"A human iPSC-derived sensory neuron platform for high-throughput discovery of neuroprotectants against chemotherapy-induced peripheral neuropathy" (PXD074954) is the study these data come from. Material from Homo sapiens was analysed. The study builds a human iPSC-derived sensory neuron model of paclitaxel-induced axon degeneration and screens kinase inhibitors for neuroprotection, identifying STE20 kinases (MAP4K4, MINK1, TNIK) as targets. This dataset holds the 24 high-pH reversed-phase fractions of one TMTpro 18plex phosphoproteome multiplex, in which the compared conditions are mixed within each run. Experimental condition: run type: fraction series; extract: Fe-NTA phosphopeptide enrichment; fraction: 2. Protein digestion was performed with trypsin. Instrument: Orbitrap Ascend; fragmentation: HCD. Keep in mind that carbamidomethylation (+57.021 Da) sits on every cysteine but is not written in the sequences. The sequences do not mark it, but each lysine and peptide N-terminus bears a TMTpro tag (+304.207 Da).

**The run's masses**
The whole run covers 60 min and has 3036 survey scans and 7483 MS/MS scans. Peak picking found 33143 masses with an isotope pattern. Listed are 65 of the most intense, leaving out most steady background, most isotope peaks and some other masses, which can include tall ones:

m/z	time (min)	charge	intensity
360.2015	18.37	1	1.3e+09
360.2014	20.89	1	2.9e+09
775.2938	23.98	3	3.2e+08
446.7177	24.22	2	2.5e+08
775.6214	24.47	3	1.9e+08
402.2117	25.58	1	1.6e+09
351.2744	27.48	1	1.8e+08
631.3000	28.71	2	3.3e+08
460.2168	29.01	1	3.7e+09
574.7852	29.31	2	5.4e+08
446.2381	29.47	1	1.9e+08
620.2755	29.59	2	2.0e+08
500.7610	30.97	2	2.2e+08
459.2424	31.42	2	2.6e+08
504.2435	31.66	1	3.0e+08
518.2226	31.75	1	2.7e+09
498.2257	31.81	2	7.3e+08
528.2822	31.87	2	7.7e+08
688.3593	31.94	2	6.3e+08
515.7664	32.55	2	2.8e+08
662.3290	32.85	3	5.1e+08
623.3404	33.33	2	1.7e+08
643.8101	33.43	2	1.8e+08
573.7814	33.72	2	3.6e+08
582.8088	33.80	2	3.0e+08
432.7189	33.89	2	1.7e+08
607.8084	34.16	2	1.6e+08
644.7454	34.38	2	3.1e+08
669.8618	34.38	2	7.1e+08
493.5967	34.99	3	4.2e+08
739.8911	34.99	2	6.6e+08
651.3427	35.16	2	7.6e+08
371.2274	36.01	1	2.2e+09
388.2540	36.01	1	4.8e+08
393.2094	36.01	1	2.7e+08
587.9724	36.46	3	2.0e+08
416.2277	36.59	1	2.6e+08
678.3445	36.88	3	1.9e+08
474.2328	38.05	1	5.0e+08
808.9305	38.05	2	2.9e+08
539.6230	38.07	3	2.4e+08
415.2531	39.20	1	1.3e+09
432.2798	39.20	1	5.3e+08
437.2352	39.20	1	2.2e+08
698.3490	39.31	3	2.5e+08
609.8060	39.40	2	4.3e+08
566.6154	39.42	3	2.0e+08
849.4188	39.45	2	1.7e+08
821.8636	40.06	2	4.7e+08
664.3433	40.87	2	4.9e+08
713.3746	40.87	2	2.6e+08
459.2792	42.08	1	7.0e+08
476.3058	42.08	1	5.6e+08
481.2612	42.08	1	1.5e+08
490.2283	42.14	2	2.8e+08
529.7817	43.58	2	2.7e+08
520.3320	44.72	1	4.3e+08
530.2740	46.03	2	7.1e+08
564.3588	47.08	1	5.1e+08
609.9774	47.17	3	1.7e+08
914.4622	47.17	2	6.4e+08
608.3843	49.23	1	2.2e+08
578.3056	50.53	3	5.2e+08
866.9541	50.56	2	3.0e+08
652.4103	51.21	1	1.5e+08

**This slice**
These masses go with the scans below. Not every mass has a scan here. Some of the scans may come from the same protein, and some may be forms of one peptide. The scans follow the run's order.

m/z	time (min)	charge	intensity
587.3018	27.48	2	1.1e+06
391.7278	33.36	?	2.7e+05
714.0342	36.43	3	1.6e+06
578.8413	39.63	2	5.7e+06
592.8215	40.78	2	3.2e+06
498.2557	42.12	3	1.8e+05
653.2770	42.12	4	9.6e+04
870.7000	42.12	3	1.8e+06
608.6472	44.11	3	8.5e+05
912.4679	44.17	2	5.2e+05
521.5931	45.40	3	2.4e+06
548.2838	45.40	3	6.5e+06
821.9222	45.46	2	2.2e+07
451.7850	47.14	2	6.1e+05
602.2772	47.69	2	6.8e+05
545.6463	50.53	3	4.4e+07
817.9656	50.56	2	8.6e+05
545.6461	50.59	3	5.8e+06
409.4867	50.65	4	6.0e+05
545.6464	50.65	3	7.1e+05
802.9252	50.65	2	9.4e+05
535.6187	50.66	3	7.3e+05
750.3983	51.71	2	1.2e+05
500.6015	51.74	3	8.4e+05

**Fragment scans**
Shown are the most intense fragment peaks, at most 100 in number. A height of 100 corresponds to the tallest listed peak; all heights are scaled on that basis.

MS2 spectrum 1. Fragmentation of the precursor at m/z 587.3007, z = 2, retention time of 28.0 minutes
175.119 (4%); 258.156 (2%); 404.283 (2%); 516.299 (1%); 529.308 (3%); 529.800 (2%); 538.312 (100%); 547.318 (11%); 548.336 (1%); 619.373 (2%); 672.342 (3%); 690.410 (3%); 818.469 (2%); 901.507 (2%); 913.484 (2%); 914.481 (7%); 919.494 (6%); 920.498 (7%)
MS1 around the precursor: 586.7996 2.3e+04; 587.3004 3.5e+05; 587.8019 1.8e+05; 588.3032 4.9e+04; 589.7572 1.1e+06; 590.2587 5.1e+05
Annotation: 175.119 y1 +R, 404.283 b1 +V, 548.336 b3 +GS, 619.373 b4 +A, 690.410 b5 +A, 818.469 b6 +Q, 258.156 y2-H3PO4, 672.342 y7-H3PO4, 901.507 b7-H3PO4, 538.312 p-H3PO4 2+
Candidates, best first:
* VGSAAQT[Phospho]R, firm

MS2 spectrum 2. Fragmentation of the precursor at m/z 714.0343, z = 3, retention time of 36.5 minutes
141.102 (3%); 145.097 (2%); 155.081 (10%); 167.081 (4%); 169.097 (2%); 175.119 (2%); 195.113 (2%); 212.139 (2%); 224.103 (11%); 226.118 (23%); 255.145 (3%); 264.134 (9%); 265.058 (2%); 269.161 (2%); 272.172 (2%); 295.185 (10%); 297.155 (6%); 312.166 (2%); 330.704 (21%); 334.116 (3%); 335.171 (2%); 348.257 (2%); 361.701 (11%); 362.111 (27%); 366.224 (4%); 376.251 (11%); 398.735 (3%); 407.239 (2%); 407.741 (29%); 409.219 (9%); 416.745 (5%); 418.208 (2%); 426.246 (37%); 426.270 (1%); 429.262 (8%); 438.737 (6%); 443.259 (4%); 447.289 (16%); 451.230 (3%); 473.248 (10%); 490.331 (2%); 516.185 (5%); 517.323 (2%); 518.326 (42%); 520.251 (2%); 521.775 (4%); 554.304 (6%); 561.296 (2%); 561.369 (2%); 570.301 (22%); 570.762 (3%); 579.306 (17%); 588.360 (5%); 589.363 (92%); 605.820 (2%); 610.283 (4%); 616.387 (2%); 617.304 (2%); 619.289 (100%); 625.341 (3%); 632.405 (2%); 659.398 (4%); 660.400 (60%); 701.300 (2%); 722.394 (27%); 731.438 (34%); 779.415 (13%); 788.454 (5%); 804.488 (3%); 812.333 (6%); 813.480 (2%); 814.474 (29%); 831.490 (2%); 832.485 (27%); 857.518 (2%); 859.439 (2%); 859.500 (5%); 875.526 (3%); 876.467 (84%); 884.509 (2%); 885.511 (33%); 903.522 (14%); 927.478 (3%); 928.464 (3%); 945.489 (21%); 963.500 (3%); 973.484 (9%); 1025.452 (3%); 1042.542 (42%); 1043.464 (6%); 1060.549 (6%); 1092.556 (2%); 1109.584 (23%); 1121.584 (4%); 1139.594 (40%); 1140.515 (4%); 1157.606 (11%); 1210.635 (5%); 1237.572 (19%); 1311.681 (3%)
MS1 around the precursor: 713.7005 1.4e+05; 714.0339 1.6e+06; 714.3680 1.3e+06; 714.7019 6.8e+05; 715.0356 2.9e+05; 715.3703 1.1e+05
Annotation: 175.119 y1 +R, 272.172 y2 +P, 426.246 y4 +PG, 554.304 y5 +Q, 625.341 y6 +A, 722.394 y7 +P, 361.701 y7 2+, 779.415 y8 +G, 876.467 y9 +P, 438.737 y9 2+, 1043.464 y10 +S[Phospho], 1140.515 y11 +P, 570.762 y11 2+, 1237.572 y12 +P, 619.289 y12 2+, 376.251 b1 +A, 447.289 b2 +A, 518.326 b3 +A, 589.363 b4 +A, 660.400 b5 +A, 731.438 b6 +A, 832.485 b7 +T, 903.522 b8 +A, 255.145 y2-NH3, 312.166 y3-NH3, 409.219 y4-NH3, 859.439 y9-NH3, 945.489 y10-H3PO4, 1025.452 y10-H2O, 473.248 y10-H3PO4 2+, 1042.542 y11-H3PO4, 521.775 y11-H3PO4 2+, 1139.594 y12-H3PO4, 570.301 y12-H3PO4 2+, 610.283 y12-H2O 2+, 1210.635 y13-H3PO4, 605.820 y13-H3PO4 2+, 1311.681 y14-H3PO4, 814.474 b7-H2O, 885.511 b8-H2O, 348.257 a1, 490.331 a3, 561.369 a4, 632.405 a5, 804.488 a7, 875.526 a8, 141.102 int(AP-CO), 155.081 int(PG), 169.097 int(AP), 195.113 int(PP), 226.118 int(QP), 265.058 int(PS[Phospho]), 297.155 int(PAQ), 362.111 int(PPS[Phospho]), 451.230 int(PGPAQ), 516.185 int(PPS[Phospho]PG)
Candidates, best first:
* AAAAAATAPPS[Phospho]PGPAQPGPR, firm

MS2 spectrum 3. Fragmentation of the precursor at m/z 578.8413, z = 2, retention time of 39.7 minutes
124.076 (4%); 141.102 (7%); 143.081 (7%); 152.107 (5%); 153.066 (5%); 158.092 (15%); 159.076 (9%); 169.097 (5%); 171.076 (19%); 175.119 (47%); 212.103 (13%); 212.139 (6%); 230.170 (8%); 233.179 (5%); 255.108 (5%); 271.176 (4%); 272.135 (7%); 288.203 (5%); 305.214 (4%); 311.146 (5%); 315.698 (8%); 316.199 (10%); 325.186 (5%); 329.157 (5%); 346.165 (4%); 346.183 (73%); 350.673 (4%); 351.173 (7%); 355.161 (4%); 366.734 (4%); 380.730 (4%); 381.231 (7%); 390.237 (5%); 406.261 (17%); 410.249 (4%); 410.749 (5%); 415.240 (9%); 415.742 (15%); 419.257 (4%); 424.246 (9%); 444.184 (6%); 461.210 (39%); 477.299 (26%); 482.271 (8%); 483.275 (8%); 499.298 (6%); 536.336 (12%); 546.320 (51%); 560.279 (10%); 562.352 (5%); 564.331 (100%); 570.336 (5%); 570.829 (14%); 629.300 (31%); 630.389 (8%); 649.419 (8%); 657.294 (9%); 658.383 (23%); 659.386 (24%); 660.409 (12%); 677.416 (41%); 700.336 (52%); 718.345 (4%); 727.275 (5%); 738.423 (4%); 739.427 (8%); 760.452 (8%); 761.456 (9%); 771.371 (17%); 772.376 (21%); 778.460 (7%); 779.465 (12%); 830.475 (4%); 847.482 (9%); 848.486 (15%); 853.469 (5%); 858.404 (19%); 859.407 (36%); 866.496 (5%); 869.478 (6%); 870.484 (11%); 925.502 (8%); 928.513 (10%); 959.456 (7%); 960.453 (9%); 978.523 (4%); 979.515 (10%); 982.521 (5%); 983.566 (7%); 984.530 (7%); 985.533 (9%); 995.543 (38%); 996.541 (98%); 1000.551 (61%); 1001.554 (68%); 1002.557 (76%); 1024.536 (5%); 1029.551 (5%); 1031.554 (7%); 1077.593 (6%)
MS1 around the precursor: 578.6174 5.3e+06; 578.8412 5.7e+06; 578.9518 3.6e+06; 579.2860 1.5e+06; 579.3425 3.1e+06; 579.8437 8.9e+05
Annotation: 175.119 y1 +R, 288.203 y2 +L, 499.298 y4 +PN, 738.423 y7 +AS[Dehydrated]V, 419.257 b1 +N, 658.383 b4 +AS[Dehydrated]V, 869.478 b6 +PN, 158.092 y1-NH3, 271.176 y2-NH3, 482.271 y4-NH3, 630.389 a4, 305.214 tag ion
Candidates, best first:
* NAS[Dehydrated]VPNLR, tentative

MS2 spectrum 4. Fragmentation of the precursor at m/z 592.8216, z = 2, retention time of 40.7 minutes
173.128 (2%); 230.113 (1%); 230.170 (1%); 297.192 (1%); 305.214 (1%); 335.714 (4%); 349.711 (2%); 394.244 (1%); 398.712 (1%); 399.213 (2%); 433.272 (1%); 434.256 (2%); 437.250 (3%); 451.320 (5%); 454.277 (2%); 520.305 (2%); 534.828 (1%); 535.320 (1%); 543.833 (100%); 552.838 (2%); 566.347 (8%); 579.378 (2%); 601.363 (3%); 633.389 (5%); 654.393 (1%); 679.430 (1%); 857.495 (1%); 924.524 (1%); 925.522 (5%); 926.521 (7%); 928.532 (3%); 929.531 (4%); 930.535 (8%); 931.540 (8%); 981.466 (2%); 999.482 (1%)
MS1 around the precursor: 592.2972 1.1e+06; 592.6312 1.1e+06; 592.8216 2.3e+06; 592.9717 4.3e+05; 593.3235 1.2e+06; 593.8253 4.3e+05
Annotation: 433.272 b1 +Q, 520.305 b2 +S, 633.389 b3 +L, 454.277 y4-H3PO4, 654.393 y6-H3PO4, 543.833 p-H3PO4 2+, 305.214 tag ion
Candidates, best first:
* QSLPLS[Phospho]R, fair

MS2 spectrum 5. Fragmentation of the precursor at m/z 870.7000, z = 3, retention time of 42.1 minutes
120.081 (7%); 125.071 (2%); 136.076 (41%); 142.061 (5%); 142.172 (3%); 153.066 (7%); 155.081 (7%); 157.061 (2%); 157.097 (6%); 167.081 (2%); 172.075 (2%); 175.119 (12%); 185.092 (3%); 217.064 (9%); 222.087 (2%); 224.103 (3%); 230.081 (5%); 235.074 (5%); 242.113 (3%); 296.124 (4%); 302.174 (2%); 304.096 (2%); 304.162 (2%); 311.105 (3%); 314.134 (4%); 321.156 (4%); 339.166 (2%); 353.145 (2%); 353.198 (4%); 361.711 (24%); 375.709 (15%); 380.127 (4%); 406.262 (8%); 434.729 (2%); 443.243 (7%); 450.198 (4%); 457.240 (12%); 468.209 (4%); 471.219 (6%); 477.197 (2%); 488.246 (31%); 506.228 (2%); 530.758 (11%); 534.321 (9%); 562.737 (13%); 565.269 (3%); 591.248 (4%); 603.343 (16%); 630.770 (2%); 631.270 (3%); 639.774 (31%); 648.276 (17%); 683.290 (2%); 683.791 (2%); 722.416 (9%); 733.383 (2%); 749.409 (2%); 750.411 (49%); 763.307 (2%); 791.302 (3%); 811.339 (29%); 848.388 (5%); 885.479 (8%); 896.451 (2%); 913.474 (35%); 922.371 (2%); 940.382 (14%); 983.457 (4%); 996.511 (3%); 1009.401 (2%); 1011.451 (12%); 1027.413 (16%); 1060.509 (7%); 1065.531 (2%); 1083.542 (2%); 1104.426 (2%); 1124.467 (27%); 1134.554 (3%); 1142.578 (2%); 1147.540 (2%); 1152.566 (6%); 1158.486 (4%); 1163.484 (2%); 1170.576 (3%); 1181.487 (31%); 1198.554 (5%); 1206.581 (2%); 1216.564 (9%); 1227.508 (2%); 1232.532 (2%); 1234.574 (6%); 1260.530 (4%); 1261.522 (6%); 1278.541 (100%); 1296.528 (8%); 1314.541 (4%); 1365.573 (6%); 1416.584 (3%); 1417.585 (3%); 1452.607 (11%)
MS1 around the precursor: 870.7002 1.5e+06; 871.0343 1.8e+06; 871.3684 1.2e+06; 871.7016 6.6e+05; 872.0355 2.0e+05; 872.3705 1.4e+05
Annotation: 175.119 y1 +R, 304.162 y2 +E, 488.246 y4 +PS, 648.276 y5 +C, 811.339 y6 +Y, 940.382 y7 +E, 1027.413 y8 +S, 1124.467 y9 +P, 562.737 y9 2+, 1181.487 y10 +G, 591.248 y10 2+, 1278.541 y11 +P, 639.774 y11 2+, 1365.573 y12 +S, 683.290 y12 2+, 1452.607 y13 +S, 406.262 b1 +T, 534.321 b2 +Q, 848.388 b4 +S[Phospho]F, 1011.451 b5 +Y, 1158.486 b6 +M[Oxidation], 471.219 y4-NH3, 922.371 y7-H2O, 1009.401 y8-H2O, 1163.484 y10-H2O, 1260.530 y11-H2O, 1261.522 y11-NH3, 630.770 y11-H2O 2+, 603.343 b3-H3PO4, 750.411 b4-H3PO4, 913.474 b5-H3PO4, 1060.509 b6-H3PO4, 1147.540 b7-H3PO4, 1227.508 b7-H2O, 1234.574 b8-H3PO4, 1314.541 b8-H2O, 983.457 a5, 155.081 int(PG), 157.097 int(SP-CO), 167.081 int(SP-H2O), 185.092 int(SP), 217.064 int(M[Oxidation]S-H2O), 224.103 int(SPG-H2O), 235.074 int(M[Oxidation]S), 242.113 int(SPG), 296.124 int(PSE-H2O), 311.105 int(YM[Oxidation]), 314.134 int(PSE), 339.166 int(SPGP), 468.209 int(PGPSE), 477.197 int(PSEY), 631.270 int(PGPSEY), 120.081 imm F, 136.076 imm Y, 683.791 y12 2+ M+1
Candidates, best first:
* TQS[Phospho]FYM[Oxidation]SSPGPSEYCPSER, firm

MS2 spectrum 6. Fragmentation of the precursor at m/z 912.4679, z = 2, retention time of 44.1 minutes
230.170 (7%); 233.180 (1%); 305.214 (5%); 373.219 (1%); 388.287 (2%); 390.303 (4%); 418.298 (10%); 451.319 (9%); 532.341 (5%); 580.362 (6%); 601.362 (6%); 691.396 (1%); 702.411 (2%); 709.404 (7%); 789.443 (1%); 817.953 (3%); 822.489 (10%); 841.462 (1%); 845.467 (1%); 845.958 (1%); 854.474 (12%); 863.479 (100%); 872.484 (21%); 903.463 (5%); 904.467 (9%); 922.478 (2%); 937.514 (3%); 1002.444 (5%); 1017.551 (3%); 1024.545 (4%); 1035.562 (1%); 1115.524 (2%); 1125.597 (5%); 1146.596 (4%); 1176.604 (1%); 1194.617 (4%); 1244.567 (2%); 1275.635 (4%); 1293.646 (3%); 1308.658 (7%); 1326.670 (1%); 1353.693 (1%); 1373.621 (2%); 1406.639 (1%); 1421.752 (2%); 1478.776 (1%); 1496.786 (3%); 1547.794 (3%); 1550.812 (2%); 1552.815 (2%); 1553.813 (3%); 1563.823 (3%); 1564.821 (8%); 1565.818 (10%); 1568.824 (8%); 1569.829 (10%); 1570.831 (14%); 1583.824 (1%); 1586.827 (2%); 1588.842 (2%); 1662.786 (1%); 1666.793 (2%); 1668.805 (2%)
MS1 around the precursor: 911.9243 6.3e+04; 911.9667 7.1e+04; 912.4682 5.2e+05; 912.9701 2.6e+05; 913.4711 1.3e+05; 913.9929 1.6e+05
Annotation: 451.319 y1 +K, 580.362 y2 +E, 709.404 y3 +E, 822.489 y4 +I, 937.514 y5 +D, 1024.545 y6 +S, 1125.597 y7 +T, 1406.639 y9 +NS[Phospho], 418.298 b1 +L, 532.341 b2 +N, 1002.444 b6, 1115.524 b7 +I, 1244.567 b8 +E, 1373.621 b9 +E, 691.396 y3-H2O, 1194.617 y8-H3PO4, 1308.658 y9-H3PO4, 601.362 b3-H3PO4, 702.411 b4-H3PO4, 789.443 b5-H3PO4, 904.467 b6-H3PO4, 1017.551 b7-H3PO4, 1146.596 b8-H3PO4, 1275.635 b9-H3PO4, 390.303 a1, 863.479 p-H3PO4 2+, 903.463 p-H2O 2+, 305.214 tag ion
Candidates, best first:
* LNS[Phospho]TSDIEEK, firm

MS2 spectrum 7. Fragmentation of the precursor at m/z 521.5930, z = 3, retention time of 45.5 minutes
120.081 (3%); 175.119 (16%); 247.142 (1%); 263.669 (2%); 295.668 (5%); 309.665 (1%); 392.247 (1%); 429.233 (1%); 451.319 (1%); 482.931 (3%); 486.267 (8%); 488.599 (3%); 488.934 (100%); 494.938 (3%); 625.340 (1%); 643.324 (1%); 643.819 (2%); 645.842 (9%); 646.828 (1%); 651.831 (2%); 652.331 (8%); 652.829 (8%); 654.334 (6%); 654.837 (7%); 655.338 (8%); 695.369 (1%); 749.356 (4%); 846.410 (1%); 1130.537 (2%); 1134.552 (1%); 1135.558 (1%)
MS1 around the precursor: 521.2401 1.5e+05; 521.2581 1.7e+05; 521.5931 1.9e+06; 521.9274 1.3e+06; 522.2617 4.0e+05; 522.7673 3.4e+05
Annotation: 175.119 y1 +R, 486.267 y4 +PVD, 429.233 y7 2+ +SQR, 392.247 b1 +S, 625.340 y5-NH3, 695.369 b4-H3PO4, 645.842 b9-H3PO4 2+, 488.934 p-H3PO4 3+, 120.081 imm F
Candidates, best first:
* SFS[Phospho]SQRPVDR, fair

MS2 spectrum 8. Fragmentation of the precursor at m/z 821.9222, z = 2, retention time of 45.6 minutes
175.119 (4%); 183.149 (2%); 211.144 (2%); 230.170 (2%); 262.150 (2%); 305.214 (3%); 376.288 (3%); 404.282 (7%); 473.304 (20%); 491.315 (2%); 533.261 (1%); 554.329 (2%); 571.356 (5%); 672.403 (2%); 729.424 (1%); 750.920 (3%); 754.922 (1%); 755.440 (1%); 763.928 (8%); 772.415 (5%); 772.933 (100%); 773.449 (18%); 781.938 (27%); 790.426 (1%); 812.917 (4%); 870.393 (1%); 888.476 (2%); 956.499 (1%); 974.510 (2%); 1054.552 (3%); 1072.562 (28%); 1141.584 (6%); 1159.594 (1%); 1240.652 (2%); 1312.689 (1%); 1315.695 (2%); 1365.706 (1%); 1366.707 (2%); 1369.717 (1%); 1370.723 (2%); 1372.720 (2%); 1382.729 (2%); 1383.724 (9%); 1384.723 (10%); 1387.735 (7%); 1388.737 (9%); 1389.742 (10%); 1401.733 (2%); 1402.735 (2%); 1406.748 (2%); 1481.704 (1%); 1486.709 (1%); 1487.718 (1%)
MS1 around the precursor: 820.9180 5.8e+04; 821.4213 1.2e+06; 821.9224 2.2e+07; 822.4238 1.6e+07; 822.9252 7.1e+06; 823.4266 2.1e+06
Annotation: 175.119 y1 +R, 262.150 y2 +S, 571.356 y5 +PLV, 672.403 y6 +T, 773.449 y7 +T, 888.476 y8 +D, 1072.562 y10 +PS, 404.282 b1 +V, 870.393 b5, 554.329 y5-NH3, 755.440 y7-H2O, 1054.552 y10-H2O, 1141.584 y11-H3PO4, 473.304 b2-H3PO4, 772.415 b5-H3PO4, 974.510 b7-H3PO4, 376.288 a1, 772.933 p-H3PO4 2+, 812.917 p-H2O 2+, 183.149 int(PL-CO), 211.144 int(PL), 305.214 tag ion
Candidates, best first:
* VS[Phospho]PSDTTPLVSR, firm

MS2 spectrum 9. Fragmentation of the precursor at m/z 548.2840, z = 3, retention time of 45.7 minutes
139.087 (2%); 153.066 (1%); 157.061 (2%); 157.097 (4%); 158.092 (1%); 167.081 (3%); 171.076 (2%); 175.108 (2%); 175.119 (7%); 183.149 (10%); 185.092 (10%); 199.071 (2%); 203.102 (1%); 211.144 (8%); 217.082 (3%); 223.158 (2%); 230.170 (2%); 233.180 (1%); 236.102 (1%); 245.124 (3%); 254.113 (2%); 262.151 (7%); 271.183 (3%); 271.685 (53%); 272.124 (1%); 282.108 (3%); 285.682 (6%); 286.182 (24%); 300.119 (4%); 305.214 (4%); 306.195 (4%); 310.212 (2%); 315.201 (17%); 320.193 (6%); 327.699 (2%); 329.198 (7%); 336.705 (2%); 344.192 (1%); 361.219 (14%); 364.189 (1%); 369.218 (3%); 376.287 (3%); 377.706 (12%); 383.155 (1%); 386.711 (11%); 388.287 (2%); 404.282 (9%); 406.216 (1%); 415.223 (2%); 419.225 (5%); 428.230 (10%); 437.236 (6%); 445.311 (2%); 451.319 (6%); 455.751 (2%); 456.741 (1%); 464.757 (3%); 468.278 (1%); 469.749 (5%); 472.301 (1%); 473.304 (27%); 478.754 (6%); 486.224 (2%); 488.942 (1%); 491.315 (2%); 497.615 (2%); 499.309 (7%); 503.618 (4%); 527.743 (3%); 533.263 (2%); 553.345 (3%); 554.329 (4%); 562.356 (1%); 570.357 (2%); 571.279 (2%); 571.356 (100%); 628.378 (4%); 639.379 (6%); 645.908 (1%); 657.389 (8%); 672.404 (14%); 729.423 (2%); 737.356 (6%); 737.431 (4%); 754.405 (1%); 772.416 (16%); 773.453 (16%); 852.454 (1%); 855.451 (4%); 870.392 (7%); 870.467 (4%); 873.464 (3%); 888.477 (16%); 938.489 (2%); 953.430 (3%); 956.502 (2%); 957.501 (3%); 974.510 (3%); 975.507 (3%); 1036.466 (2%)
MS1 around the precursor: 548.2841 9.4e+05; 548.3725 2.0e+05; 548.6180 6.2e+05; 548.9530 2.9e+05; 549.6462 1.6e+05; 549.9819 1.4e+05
The same neutral mass as scan 8, in a different charge state and at about the same time. The peaks in common include that scan's b1, b5, y1, y2, y5, y6, y7 and y8.
Annotation: 175.119 y1 +R, 262.151 y2 +S, 361.219 y3 +V, 571.356 y5 +PL, 286.182 y5 2+, 672.404 y6 +T, 336.705 y6 2+, 773.453 y7 +T, 888.477 y8 +D, 975.507 y9 +S, 404.282 b1 +V, 571.279 b2 +S[Phospho], 870.392 b5 +PSD, 158.092 y1-NH3, 245.124 y2-NH3, 344.192 y3-NH3, 553.345 y5-H2O, 554.329 y5-NH3, 327.699 y6-H2O 2+, 870.467 y8-H2O, 957.501 y9-H2O, 473.304 b2-H3PO4, 570.357 b3-H3PO4, 657.389 b4-H3PO4, 737.356 b4-H2O, 772.416 b5-H3PO4, 873.464 b6-H3PO4, 953.430 b6-H2O, 974.510 b7-H3PO4, 376.287 a1, 157.097 int(PS-CO), 167.081 int(PS-H2O), 175.108 int(TT-CO), 183.149 int(PL-CO), 185.092 int(PS), 199.071 int(DT-H2O), 203.102 int(TT), 211.144 int(PL), 217.082 int(DT), 282.108 int(PSD-H2O), 300.119 int(PSD), 310.212 int(PLV), 305.214 tag ion
Candidates, best first:
* VS[Phospho]PSDTTPLVSR, firm

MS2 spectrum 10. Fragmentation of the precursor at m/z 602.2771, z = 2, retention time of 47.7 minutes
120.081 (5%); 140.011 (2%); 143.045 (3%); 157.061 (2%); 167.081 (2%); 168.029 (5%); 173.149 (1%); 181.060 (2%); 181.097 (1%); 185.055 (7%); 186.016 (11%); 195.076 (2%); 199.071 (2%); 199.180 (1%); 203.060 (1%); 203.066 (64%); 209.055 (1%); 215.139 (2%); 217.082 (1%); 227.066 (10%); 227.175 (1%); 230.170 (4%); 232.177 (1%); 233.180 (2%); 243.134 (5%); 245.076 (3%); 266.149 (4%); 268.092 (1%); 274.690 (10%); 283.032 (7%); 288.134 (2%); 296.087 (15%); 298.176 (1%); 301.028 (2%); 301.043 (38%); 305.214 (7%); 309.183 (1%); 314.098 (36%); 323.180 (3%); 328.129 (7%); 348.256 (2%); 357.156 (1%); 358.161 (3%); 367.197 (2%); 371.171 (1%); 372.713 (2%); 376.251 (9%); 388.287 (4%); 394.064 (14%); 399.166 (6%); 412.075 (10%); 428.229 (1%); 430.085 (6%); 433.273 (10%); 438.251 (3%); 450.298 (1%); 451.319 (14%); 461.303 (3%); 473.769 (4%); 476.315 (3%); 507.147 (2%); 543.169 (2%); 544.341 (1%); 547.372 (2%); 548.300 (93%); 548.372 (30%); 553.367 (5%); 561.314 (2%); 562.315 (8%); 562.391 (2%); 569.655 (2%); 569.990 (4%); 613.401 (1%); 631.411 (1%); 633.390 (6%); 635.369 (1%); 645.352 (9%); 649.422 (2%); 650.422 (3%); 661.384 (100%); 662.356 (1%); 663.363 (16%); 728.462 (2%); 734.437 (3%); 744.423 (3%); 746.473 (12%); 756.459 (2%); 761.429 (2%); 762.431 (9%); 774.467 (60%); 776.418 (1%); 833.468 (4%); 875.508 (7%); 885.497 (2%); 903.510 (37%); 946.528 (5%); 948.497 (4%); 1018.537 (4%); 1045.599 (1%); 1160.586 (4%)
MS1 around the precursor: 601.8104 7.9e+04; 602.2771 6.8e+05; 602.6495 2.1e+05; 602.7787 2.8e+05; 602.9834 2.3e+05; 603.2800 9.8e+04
Annotation: 186.016 y1 +S[Phospho], 301.043 y2 +D, 430.085 y3 +E, 543.169 y4 +L, 376.251 b1 +A, 433.273 b2 +G, 548.300 b3 +D, 661.384 b4 +L, 774.467 b5 +L, 903.510 b6 +E, 1018.537 b7 +D, 203.066 y2-H3PO4, 283.032 y2-H2O, 412.075 y3-H2O, 756.459 b5-H2O, 885.497 b6-H2O, 348.256 a1, 633.390 a4, 746.473 a5, 199.180 int(LL-CO), 215.139 int(LE-CO), 217.082 int(ED-CO), 227.066 int(ED-H2O), 227.175 int(LL), 243.134 int(LE), 245.076 int(ED), 358.161 int(LED), 305.214 tag ion
Candidates, best first:
* AGDLLEDS[Phospho], firm

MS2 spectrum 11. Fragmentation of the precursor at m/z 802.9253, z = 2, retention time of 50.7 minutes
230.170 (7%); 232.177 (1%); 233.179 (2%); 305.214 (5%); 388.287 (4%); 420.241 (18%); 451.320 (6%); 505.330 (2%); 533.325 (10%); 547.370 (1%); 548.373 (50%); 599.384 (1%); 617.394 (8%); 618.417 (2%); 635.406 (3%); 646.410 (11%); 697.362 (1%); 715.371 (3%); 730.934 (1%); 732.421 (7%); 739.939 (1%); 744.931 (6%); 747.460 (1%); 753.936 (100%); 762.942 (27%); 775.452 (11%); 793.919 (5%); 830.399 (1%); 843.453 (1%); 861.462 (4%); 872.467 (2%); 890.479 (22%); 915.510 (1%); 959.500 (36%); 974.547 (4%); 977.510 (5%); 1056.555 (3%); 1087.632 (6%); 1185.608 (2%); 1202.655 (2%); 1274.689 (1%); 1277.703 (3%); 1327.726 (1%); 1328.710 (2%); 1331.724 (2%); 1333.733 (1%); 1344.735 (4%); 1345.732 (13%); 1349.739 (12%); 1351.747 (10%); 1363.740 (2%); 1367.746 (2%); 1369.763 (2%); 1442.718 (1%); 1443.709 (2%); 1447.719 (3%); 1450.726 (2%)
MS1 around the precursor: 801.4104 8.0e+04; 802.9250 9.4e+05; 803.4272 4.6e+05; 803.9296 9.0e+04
Annotation: 451.320 y1 +K, 548.373 y2 +P, 715.371 y3 +S[Phospho], 830.399 y4 +D, 1185.608 y7 +LLE, 420.241 b1 +D, 533.325 b2 +L, 646.410 b3 +L, 775.452 b4 +E, 890.479 b5 +D, 617.394 y3-H3PO4, 697.362 y3-H2O, 732.421 y4-H3PO4, 861.462 y5-H3PO4, 974.547 y6-H3PO4, 1087.632 y7-H3PO4, 872.467 b5-H2O, 959.500 b6-H3PO4, 1056.555 b7-H3PO4, 505.330 a2, 618.417 a3, 747.460 a4, 753.936 p-H3PO4 2+, 793.919 p-H2O 2+, 305.214 tag ion
Candidates, best first:
* DLLEDS[Phospho]PK, firm

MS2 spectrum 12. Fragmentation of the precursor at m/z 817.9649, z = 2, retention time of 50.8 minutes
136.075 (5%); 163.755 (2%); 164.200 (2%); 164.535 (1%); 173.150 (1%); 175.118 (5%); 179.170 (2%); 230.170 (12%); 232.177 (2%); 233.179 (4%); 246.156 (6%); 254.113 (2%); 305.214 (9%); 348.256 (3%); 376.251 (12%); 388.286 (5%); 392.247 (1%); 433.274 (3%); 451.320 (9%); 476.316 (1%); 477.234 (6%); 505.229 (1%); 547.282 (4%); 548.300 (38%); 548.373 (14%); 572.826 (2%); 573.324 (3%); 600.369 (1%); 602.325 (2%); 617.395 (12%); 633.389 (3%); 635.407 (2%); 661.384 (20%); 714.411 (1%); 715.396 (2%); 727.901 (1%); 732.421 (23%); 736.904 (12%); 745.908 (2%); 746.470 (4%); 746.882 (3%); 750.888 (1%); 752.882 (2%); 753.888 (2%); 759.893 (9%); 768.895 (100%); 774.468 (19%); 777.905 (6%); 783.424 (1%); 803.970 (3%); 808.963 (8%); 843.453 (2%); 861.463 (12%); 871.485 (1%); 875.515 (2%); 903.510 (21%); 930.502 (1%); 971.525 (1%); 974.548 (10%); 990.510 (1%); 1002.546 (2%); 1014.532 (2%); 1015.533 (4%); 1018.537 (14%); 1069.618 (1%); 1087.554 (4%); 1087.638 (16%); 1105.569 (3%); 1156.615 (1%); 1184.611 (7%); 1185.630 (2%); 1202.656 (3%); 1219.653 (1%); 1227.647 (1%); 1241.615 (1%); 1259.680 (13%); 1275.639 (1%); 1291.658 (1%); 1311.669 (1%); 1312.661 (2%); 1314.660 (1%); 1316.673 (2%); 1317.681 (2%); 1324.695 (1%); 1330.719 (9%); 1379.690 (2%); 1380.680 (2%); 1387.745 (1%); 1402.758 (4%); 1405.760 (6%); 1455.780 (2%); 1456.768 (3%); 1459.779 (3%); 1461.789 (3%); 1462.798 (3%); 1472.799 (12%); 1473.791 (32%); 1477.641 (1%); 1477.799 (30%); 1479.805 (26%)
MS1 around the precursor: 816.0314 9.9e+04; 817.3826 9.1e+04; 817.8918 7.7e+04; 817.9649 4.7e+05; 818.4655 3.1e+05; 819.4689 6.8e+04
Against scan 10, the neutral mass is about 431.38 Da heavier. Recurring here: that scan's b1, b2, b3, b4, b5, b6 and b7. Moved by the same mass: that scan's y1 to 617.395 (y3 here), y2 to 732.421 (y4 here), y3 to 861.463 (y5 here), y4 to 974.548 (y6 here).
Annotation: 451.320 y1 +K, 548.373 y2 +P, 617.395 y3 +S[Dehydrated], 732.421 y4 +D, 861.463 y5 +E, 974.548 y6 +L, 1087.638 y7 +L, 1202.656 y8 +D, 1259.680 y9 +G, 376.251 b1 +A, 433.274 b2 +G, 548.300 b3 +D, 661.384 b4 +L, 774.468 b5 +L, 903.510 b6 +E, 1018.537 b7 +D, 1087.554 b8 +S[Dehydrated], 1184.611 b9 +P, 600.369 y3-NH3, 714.411 y4-H2O, 715.396 y4-NH3, 843.453 y5-H2O, 1069.618 y7-H2O, 1185.630 y8-NH3, 348.256 a1, 633.389 a4, 746.470 a5, 875.515 a6, 1156.615 a9, 808.963 p-H2O 2+, 305.214 tag ion
Candidates, best first:
* AGDLLEDS[Dehydrated]PK, good

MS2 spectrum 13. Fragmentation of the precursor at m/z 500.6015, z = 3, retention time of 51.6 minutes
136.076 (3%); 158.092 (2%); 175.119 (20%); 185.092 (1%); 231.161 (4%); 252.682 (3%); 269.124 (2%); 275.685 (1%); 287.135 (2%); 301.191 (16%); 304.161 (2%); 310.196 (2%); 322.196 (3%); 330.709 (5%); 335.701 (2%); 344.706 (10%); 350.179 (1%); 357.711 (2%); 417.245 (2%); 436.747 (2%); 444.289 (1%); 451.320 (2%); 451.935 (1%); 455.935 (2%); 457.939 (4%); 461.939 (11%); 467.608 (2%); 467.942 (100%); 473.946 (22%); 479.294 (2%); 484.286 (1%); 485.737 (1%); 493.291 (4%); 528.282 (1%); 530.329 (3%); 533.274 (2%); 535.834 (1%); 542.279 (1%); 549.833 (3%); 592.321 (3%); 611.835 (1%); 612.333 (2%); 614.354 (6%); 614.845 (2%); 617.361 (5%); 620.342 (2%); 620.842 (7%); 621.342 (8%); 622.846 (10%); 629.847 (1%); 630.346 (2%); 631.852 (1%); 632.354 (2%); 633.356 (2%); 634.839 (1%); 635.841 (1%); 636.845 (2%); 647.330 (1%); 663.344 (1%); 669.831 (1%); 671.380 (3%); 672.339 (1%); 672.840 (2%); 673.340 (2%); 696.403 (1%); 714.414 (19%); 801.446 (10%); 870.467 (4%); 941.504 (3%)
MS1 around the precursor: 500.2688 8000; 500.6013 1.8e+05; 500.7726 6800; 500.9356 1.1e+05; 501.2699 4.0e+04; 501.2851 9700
Annotation: 175.119 y1 +R, 304.161 y2 +E, 417.245 y3 +I, 530.329 y4 +L, 617.361 y5 +S, 714.414 y6 +P, 357.711 y6 2+, 801.446 y7 +S, 231.161 b1 2+ +R, 350.179 b3 2+ +AS[Phospho], 485.737 b6 2+ +SPS, 542.279 b7 2+ +L, 663.344 b9 2+ +IE, 158.092 y1-NH3, 287.135 y2-NH3, 696.403 y6-H2O, 870.467 y8-H3PO4, 941.504 y9-H3PO4, 301.191 b3-H3PO4 2+, 344.706 b4-H3PO4 2+, 436.747 b6-H3PO4 2+, 493.291 b7-H3PO4 2+, 533.274 b7-H2O 2+, 549.833 b8-H3PO4 2+, 614.354 b9-H3PO4 2+, 467.942 p-H3PO4 3+, 185.092 int(SP)
Candidates, best first:
* RAS[Phospho]SPSLIER, firm

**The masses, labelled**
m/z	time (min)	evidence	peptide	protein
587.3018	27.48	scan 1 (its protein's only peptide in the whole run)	VGSAAQT[Phospho]R	ATP5F1A (rests on one peptide)
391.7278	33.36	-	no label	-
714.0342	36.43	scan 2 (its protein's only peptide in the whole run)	AAAAAATAPPS[Phospho]PGPAQPGPR	SAMD1 (rests on one peptide)
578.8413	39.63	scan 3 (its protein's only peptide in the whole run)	NAS[Dehydrated]VPNLR (only a guess)	MTFR1L, if the peptide is right (rests on one peptide)
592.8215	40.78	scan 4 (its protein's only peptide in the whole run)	QSLPLS[Phospho]R (uncertain)	SRCIN1, if the peptide is right (rests on one peptide)
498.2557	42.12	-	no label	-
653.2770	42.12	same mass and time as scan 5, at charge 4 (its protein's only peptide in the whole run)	TQS[Phospho]FYM[Oxidation]SSPGPSEYCPSER	SPIRE1 (rests on one peptide)
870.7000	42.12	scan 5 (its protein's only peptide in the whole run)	TQS[Phospho]FYM[Oxidation]SSPGPSEYCPSER	SPIRE1 (rests on one peptide)
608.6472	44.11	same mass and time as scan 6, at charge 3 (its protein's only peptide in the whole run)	LNS[Phospho]TSDIEEK	PPP1R12B (rests on one peptide)
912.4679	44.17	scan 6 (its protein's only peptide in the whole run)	LNS[Phospho]TSDIEEK	PPP1R12B (rests on one peptide)
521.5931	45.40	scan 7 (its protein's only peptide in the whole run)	SFS[Phospho]SQRPVDR (uncertain)	PRRC2C, if the peptide is right (rests on one peptide)
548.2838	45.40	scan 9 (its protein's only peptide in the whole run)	VS[Phospho]PSDTTPLVSR	CHD8 (rests on one peptide)
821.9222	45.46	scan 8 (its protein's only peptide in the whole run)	VS[Phospho]PSDTTPLVSR	CHD8 (rests on one peptide)
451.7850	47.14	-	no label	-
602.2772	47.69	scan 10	AGDLLEDS[Phospho]	HDGF
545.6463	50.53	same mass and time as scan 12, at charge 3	AGDLLEDS[Dehydrated]PK	HDGF
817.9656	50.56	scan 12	AGDLLEDS[Dehydrated]PK	HDGF
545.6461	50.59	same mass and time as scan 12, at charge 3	AGDLLEDS[Dehydrated]PK	HDGF
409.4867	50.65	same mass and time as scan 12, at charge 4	AGDLLEDS[Dehydrated]PK	HDGF
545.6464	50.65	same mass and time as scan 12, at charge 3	AGDLLEDS[Dehydrated]PK	HDGF
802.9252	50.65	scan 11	DLLEDS[Phospho]PK	HDGF
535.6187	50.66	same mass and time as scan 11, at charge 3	DLLEDS[Phospho]PK	HDGF
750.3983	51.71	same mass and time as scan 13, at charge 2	RAS[Phospho]SPSLIER	C1orf226
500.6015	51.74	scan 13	RAS[Phospho]SPSLIER	C1orf226

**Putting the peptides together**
- Scans 10, 11 and 12: 3 peptides of Hepatoma-derived growth factor (HDGF, P51858). These scans cover residues 158-167 of its 240 residues.